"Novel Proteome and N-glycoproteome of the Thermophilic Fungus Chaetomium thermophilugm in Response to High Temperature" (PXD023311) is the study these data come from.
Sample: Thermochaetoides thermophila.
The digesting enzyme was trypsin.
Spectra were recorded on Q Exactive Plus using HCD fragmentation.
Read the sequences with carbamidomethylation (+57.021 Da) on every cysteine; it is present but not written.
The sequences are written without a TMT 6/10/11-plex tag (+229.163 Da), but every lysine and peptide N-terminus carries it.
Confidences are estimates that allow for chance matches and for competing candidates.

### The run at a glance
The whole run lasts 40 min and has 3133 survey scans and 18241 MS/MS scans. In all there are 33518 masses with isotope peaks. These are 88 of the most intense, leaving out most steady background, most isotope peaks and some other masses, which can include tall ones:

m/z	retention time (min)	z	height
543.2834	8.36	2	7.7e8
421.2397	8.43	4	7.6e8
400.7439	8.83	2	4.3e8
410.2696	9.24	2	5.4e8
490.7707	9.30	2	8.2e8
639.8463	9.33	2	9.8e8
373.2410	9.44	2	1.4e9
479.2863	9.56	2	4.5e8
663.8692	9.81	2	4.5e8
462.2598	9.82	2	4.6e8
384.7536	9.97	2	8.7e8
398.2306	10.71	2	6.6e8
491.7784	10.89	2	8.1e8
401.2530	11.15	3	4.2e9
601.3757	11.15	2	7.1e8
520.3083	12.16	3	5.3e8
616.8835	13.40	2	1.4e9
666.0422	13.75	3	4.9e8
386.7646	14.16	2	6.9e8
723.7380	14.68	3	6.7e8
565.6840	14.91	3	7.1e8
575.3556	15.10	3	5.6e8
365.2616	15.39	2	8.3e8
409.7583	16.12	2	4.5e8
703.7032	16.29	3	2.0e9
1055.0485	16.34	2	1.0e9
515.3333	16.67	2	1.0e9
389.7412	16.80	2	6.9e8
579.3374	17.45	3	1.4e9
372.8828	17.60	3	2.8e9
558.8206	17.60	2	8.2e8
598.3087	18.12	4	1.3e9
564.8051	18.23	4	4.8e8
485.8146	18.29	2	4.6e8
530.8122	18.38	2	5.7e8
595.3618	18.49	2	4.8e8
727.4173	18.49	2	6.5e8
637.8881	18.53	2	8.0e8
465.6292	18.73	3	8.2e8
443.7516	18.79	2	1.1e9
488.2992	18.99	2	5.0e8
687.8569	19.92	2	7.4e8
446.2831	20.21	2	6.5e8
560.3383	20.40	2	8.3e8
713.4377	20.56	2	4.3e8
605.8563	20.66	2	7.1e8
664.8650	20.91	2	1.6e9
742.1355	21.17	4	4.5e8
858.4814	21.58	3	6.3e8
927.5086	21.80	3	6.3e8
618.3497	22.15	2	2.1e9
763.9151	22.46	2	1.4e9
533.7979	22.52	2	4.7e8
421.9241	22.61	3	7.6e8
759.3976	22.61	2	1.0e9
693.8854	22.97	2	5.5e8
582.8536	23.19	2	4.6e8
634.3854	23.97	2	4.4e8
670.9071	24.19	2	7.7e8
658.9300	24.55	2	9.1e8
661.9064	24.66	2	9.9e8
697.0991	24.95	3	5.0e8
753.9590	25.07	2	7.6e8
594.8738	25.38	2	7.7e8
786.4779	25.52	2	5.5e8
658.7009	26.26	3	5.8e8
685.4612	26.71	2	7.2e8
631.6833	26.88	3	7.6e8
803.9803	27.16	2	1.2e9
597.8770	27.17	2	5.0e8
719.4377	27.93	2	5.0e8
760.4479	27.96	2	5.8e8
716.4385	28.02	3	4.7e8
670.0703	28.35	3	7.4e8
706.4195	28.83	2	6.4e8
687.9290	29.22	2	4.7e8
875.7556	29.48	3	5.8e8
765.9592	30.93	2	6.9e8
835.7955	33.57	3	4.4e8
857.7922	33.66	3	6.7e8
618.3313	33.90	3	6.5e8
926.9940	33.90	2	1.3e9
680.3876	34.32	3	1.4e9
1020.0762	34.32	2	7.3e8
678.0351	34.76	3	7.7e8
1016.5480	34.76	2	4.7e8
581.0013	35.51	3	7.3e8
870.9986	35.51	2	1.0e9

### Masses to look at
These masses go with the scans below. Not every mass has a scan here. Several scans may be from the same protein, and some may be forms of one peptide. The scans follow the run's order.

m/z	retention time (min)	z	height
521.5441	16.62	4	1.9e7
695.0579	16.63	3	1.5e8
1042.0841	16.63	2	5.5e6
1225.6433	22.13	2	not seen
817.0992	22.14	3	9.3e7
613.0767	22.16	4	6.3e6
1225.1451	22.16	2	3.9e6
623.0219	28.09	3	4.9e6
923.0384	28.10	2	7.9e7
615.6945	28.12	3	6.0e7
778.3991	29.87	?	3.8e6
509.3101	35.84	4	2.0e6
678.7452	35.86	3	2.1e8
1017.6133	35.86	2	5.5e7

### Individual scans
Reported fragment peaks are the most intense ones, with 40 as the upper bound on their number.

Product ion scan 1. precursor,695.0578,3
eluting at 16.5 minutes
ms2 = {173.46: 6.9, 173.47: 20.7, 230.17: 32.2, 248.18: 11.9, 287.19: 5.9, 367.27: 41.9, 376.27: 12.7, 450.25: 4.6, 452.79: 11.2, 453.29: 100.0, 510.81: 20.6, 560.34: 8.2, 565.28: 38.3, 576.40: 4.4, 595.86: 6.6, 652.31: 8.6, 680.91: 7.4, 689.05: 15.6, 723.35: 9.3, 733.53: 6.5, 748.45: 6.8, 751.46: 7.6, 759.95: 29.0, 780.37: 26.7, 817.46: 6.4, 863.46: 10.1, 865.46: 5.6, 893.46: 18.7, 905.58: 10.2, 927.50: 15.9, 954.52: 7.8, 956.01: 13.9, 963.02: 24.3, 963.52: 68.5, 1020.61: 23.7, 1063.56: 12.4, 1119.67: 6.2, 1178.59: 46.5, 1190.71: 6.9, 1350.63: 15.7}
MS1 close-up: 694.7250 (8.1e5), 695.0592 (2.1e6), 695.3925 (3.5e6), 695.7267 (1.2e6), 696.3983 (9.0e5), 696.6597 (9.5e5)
Ion assignments: {"y1": 376.27, "y2": 733.53, "y2++": 367.27, "y4": 905.58, "y4++": 453.29, "y5": 1020.61, "y5++": 510.81, "y6": 1119.67, "y6++": 560.34, "y7": 1190.71, "y7++": 595.86, "y9++": 680.91, "y11++": 759.95, "y12++": 817.46, "b1": 287.19, "b2": 450.25, "b3": 565.28, "b4": 652.31, "b5": 723.35, "b6": 780.37, "b7": 893.46, "b9": 1063.56, "b10": 1178.59, "b12": 1350.63, "a7": 865.46, "p-H2O+++": 689.05, "whole tag": 230.17}
Match: GYDSAGLAVDGDKK
Confidence: very high

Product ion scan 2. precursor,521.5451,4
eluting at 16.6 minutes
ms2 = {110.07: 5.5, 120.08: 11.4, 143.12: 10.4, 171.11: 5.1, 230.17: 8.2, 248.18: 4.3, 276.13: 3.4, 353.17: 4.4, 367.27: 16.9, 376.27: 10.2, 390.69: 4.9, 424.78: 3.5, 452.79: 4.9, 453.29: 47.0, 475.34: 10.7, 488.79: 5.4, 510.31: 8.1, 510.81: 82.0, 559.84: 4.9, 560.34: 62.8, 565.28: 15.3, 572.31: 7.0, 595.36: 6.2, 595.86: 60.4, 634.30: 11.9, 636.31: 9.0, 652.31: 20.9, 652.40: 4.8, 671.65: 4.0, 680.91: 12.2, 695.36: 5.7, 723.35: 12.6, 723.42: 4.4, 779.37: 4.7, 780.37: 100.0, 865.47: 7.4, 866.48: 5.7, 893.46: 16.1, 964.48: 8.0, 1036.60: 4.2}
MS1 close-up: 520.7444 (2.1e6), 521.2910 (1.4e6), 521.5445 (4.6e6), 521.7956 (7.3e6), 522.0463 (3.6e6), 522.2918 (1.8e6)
Same neutral mass as scan 1, at another charge and at about the same time. The peaks in common include that scan's b7, y1, y2++, y4++, y5++, y6++, y7++ and y9++.
Ion assignments: {"y1": 376.27, "y2++": 367.27, "y3++": 424.78, "y4++": 453.29, "y5++": 510.81, "y6++": 560.34, "y7++": 595.86, "y8++": 652.40, "y9++": 680.91, "b3": 565.28, "b4": 652.31, "b5": 723.35, "b6": 780.37, "b7": 893.46, "b4-H2O": 634.30, "a5": 695.36, "a7": 865.47, "int. GL-CO": 143.12, "int. GL": 171.11, "whole tag": 230.17}
Match: GYDSAGLAVDGDKK
Confidence: very high

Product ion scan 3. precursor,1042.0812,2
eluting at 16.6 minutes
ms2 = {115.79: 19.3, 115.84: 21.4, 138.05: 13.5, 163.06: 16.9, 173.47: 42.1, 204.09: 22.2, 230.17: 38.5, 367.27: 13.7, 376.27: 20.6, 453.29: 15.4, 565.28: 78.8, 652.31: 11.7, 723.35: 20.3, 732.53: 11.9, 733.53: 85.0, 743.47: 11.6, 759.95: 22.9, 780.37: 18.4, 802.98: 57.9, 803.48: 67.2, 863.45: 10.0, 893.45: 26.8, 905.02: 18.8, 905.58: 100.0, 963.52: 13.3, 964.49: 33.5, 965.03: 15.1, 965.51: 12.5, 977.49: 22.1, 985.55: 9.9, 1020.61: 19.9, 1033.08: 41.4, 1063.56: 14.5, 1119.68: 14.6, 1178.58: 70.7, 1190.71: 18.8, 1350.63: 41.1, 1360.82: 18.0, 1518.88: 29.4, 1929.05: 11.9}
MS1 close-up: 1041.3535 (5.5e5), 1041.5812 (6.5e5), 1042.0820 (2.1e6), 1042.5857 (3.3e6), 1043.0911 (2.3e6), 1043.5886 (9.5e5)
Same neutral mass as scan 2, in a different charge state and at about the same time. The peaks in common include scan 2's b3, b4, b5, b6, b7 and y1.
Ion assignments: {"y1": 376.27, "y2": 733.53, "y4": 905.58, "y5": 1020.61, "y6": 1119.68, "y7": 1190.71, "y9": 1360.82, "y11": 1518.88, "y11++": 759.95, "b3": 565.28, "b4": 652.31, "b5": 723.35, "b6": 780.37, "b7": 893.45, "b8": 964.49, "b9": 1063.56, "b10": 1178.58, "b12": 1350.63, "p-H2O++": 1033.08, "whole tag": 230.17}
Match: GYDSAGLAVDGDKK
Confidence: very high

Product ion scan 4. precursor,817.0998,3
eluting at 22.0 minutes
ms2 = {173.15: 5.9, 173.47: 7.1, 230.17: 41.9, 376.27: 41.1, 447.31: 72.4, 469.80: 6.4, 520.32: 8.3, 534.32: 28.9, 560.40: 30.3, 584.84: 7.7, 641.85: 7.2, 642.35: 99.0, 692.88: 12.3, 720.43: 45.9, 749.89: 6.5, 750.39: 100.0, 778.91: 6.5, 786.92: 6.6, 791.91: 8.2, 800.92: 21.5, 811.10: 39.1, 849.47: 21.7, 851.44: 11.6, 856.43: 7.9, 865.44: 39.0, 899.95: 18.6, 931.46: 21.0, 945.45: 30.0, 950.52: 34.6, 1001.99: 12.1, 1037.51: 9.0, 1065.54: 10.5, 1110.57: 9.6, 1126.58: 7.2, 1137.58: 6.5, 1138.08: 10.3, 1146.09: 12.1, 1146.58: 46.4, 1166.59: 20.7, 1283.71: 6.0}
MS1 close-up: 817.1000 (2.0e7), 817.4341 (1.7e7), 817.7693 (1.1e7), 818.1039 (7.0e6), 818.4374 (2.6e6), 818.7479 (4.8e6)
Ion assignments: {"y1": 376.27, "y2": 447.31, "y3": 560.40, "y4": 720.43, "y5": 849.47, "y6": 950.52, "y7": 1065.54, "y8": 1166.59, "b4++": 469.80, "b5++": 534.32, "b6++": 584.84, "b7": 1283.71, "b7++": 642.35, "b8++": 692.88, "b9++": 750.39, "b10++": 800.92, "b11++": 865.44, "b12++": 945.45, "b13++": 1001.99, "b14++": 1037.51, "b10-H2O++": 791.91, "b11-H2O++": 856.43, "p-H2O+++": 811.10, "whole tag": 230.17}
Match: GFKFETDTDTECIAK
Confidence: very high

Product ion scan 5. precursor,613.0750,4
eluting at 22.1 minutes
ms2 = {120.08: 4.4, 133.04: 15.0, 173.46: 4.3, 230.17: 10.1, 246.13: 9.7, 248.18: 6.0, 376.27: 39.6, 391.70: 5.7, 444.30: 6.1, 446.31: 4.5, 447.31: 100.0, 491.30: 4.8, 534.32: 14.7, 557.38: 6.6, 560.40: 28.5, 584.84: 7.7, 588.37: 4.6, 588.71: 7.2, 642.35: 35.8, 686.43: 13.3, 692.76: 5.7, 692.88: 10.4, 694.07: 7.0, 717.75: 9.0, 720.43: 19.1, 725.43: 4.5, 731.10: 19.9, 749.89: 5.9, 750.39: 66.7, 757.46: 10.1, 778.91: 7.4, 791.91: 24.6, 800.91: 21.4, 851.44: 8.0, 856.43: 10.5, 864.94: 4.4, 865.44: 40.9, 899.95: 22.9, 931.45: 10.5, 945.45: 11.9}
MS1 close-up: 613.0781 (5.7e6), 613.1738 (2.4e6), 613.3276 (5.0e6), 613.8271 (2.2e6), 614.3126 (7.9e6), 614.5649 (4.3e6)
Same neutral mass as scan 4, in a different charge state and at about the same time. The peaks in common include that scan's b9++, b10++, b11++, b12++, y1, y2, y3 and y4.
Ion assignments: {"y1": 376.27, "y2": 447.31, "y3": 560.40, "y4": 720.43, "b5++": 534.32, "b6++": 584.84, "b7++": 642.35, "b8++": 692.88, "b9++": 750.39, "b10++": 800.91, "b11++": 865.44, "b12++": 945.45, "b10-H2O++": 791.91, "b11-H2O++": 856.43, "immonium F": 120.08, "immonium C(cam)": 133.04, "whole tag": 230.17}
Match: GFKFETDTDTECIAK
Confidence: very high

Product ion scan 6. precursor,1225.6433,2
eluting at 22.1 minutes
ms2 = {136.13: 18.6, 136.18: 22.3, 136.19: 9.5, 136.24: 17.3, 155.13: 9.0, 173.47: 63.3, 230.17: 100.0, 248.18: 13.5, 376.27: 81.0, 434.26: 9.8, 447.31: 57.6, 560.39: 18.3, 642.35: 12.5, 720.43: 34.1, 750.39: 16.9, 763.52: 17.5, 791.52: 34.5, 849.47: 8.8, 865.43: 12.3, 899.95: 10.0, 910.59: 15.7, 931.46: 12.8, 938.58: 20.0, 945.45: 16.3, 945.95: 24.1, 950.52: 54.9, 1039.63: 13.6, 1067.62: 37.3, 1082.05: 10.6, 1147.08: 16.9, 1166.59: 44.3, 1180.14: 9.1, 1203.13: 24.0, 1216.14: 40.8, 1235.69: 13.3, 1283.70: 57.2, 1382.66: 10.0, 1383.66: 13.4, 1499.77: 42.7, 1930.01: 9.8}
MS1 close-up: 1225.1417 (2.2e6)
Ion assignments: {"y1": 376.27, "y2": 447.31, "y3": 560.39, "y4": 720.43, "y5": 849.47, "y6": 950.52, "y8": 1166.59, "y10": 1382.66, "y14++": 1082.05, "b2": 434.26, "b3": 791.52, "b4": 938.58, "b5": 1067.62, "b7": 1283.70, "b7++": 642.35, "b9": 1499.77, "b9++": 750.39, "b11++": 865.43, "b12++": 945.45, "a3": 763.52, "a4": 910.59, "a5": 1039.63, "p-H2O++": 1216.14, "whole tag": 230.17, "b12++ M+1": 945.95, "y10 M+1": 1383.66}
Match: GFKFETDTDTECIAK with an M+1 precursor
Confidence: very high

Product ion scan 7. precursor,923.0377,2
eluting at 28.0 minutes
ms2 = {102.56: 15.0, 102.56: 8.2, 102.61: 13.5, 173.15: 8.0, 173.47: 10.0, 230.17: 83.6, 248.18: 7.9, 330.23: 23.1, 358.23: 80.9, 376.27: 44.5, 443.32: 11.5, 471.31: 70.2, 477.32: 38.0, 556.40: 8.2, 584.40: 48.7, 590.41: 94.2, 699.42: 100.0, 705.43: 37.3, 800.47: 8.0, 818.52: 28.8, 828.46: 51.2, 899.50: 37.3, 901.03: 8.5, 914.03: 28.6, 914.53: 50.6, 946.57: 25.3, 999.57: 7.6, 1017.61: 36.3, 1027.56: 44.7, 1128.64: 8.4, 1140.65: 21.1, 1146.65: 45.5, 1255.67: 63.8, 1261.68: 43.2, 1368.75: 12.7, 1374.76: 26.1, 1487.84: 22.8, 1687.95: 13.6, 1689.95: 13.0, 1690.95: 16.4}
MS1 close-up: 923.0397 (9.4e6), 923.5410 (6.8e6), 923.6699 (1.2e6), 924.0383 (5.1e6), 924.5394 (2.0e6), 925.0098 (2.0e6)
Ion assignments: {"y1": 376.27, "y2": 477.32, "y3": 590.41, "y4": 705.43, "y5": 818.52, "y6": 946.57, "y7": 1017.61, "y8": 1146.65, "y9": 1261.68, "y10": 1374.76, "y11": 1487.84, "b1": 358.23, "b2": 471.31, "b3": 584.40, "b4": 699.42, "b5": 828.46, "b6": 899.50, "b7": 1027.56, "b8": 1140.65, "b9": 1255.67, "b10": 1368.75, "y8-H2O": 1128.64, "a1": 330.23, "a2": 443.32, "a3": 556.40, "a5": 800.47, "a7": 999.57, "p-H2O++": 914.03, "p-NH3++": 914.53, "whole tag": 230.17}
Match: QLIDEAQLDLTK
Confidence: very high

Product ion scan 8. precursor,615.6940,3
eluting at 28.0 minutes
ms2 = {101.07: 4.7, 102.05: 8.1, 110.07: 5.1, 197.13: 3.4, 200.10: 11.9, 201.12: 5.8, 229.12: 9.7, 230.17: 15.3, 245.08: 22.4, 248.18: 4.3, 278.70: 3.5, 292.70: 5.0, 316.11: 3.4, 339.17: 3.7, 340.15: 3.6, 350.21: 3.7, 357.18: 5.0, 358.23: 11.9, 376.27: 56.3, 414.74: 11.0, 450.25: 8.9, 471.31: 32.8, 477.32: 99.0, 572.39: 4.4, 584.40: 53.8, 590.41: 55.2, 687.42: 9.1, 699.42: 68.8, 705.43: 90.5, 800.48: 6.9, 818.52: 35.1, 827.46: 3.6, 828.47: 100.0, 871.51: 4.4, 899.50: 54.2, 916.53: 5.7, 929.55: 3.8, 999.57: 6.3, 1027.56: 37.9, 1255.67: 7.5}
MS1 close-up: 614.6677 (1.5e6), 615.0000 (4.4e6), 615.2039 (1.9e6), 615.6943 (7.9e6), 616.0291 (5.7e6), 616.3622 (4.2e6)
The same neutral mass as scan 7, in a different charge state and at about the same time. Shared peaks include scan 7's b6, b7, b9, y1, y2, y3, y4 and y5.
Ion assignments: {"y1": 376.27, "y2": 477.32, "y3": 590.41, "y4": 705.43, "y5": 818.52, "b1": 358.23, "b2": 471.31, "b3": 584.40, "b4": 699.42, "b5": 828.47, "b6": 899.50, "b7": 1027.56, "b9": 1255.67, "y3-H2O": 572.39, "y4-H2O": 687.42, "y6-NH3": 929.55, "a5": 800.48, "a6": 871.51, "a7": 999.57, "int. AQ": 200.10, "int. ID-CO": 201.12, "int. ID": 229.12, "int. DE": 245.08, "int. DEA": 316.11, "int. QLD": 357.18, "immonium Q": 101.07, "immonium E": 102.05, "whole tag": 230.17}
Match: QLIDEAQLDLTK
Confidence: very high

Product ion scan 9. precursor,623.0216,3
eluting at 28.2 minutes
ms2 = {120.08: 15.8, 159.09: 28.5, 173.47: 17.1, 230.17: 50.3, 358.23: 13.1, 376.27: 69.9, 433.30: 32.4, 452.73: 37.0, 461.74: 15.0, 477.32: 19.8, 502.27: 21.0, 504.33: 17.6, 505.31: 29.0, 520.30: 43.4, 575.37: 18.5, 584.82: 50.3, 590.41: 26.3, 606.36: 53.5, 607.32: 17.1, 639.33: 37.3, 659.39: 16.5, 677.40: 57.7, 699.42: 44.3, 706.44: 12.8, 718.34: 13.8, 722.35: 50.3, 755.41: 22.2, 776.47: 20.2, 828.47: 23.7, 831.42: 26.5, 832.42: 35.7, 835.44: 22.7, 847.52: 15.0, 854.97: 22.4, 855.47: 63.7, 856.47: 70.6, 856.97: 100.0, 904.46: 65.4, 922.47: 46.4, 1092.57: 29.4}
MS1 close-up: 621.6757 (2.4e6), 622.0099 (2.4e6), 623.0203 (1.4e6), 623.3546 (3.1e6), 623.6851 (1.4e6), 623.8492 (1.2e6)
Against scan 7, this peptide measures about 21.98 Da heavier. The peaks in common include that scan's b1, b4, b5, y1, y2 and y3.
Ion assignments: {"y1": 376.27, "y2": 477.32, "y3": 590.41, "y7++": 520.30, "y8++": 584.82, "y11++": 755.41, "b1": 358.23, "b4": 699.42, "b5": 828.47, "whole tag": 230.17}
Match: QLIDEAQLDLTK plus a sodium ion in place of a proton (+21.982 Da), site not determined
Confidence: high

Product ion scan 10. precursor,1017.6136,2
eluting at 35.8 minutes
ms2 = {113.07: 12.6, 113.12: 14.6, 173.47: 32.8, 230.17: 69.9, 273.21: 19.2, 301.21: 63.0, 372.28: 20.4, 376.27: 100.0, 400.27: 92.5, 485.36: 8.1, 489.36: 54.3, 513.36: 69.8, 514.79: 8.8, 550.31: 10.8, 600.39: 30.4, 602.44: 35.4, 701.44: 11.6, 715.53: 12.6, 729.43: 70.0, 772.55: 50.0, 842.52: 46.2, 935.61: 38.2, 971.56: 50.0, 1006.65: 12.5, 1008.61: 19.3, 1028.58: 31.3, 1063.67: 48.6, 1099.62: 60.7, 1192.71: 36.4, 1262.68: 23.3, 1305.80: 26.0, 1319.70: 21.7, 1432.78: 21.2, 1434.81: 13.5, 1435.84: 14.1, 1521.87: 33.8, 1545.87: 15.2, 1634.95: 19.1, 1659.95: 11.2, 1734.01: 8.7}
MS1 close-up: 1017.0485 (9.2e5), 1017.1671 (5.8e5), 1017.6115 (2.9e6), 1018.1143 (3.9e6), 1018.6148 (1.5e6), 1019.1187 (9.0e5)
Ion assignments: {"y1": 376.27, "y2": 489.36, "y3": 602.44, "y4": 715.53, "y5": 772.55, "y6": 935.61, "y7": 1006.65, "y8": 1063.67, "y9": 1192.71, "y10": 1305.80, "y12": 1521.87, "y13": 1634.95, "y14": 1734.01, "b1": 301.21, "b2": 400.27, "b3": 513.36, "b4": 600.39, "b5": 729.43, "b6": 842.52, "b7": 971.56, "b8": 1028.58, "b9": 1099.62, "b10": 1262.68, "b11": 1319.70, "b12": 1432.78, "b13": 1545.87, "a1": 273.21, "a2": 372.28, "a3": 485.36, "a5": 701.44, "p-H2O++": 1008.61, "whole tag": 230.17}
Match: AVISELEGAYGLLIK
Confidence: very high

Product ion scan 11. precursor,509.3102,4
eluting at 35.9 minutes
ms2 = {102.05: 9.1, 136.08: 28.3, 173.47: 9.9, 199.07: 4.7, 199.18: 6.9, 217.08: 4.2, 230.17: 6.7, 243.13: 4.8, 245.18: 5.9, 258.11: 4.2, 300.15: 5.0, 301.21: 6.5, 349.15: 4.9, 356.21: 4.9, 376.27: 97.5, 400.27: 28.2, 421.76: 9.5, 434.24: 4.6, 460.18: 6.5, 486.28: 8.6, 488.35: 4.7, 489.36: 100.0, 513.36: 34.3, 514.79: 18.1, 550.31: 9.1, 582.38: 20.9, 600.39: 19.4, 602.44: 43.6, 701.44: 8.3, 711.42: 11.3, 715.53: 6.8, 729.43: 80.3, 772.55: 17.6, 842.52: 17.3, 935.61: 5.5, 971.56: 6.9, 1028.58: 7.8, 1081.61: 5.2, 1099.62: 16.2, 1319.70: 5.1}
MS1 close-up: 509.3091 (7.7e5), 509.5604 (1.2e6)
The same neutral mass as scan 10, in a different charge state and at about the same time. Shared peaks include scan 10's b9, b11, y1, y2, y3, y4, y5 and y6.
Ion assignments: {"y1": 376.27, "y2": 489.36, "y2++": 245.18, "y3": 602.44, "y4": 715.53, "y5": 772.55, "y6": 935.61, "b1": 301.21, "b2": 400.27, "b3": 513.36, "b4": 600.39, "b5": 729.43, "b6": 842.52, "b7": 971.56, "b8": 1028.58, "b9": 1099.62, "b11": 1319.70, "b4-H2O": 582.38, "b5-H2O": 711.42, "b9-H2O": 1081.61, "a5": 701.44, "int. SE-H2O": 199.07, "int. SE": 217.08, "int. EL": 243.13, "int. EGA": 258.11, "int. LEG": 300.15, "int. GAYG": 349.15, "immonium E": 102.05, "immonium Y": 136.08, "whole tag": 230.17}
Match: AVISELEGAYGLLIK
Confidence: very high

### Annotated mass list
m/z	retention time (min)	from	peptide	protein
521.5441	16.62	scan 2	GYDSAGLAVDGDKK	glutamine--fructose-6-phosphate transaminase (isomerizing) (G0RZP9)
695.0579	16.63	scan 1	GYDSAGLAVDGDKK	glutamine--fructose-6-phosphate transaminase (isomerizing) (G0RZP9)
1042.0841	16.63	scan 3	GYDSAGLAVDGDKK	glutamine--fructose-6-phosphate transaminase (isomerizing) (G0RZP9)
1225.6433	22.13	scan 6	GFKFETDTDTECIAK with an M+1 precursor	glutamine--fructose-6-phosphate transaminase (isomerizing) (G0RZP9)
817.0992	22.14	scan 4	GFKFETDTDTECIAK	glutamine--fructose-6-phosphate transaminase (isomerizing) (G0RZP9)
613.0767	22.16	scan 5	GFKFETDTDTECIAK	glutamine--fructose-6-phosphate transaminase (isomerizing) (G0RZP9)
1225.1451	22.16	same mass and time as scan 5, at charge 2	GFKFETDTDTECIAK	glutamine--fructose-6-phosphate transaminase (isomerizing) (G0RZP9)
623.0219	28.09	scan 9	QLIDEAQLDLTK, carrying a sodium ion in place of a proton (+21.982 Da) at an undetermined site	glutamine--fructose-6-phosphate transaminase (isomerizing) (G0RZP9)
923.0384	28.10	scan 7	QLIDEAQLDLTK	glutamine--fructose-6-phosphate transaminase (isomerizing) (G0RZP9)
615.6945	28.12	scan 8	QLIDEAQLDLTK	glutamine--fructose-6-phosphate transaminase (isomerizing) (G0RZP9)
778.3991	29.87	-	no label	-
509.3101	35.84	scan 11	AVISELEGAYGLLIK	glutamine--fructose-6-phosphate transaminase (isomerizing) (G0RZP9)
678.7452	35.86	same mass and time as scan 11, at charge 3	AVISELEGAYGLLIK	glutamine--fructose-6-phosphate transaminase (isomerizing) (G0RZP9)
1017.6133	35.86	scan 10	AVISELEGAYGLLIK	glutamine--fructose-6-phosphate transaminase (isomerizing) (G0RZP9)

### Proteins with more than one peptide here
- Scans 1, 2, 3, 4, 5, 6, 7, 8, 9, 10 and 11: 4 peptides of glutamine--fructose-6-phosphate transaminase (isomerizing) (CTHT_0003740, G0RZP9, Chaetomium thermophilum). These scans cover residues 83-96, 113-124, 181-195 and 215-229 of its 752 residues.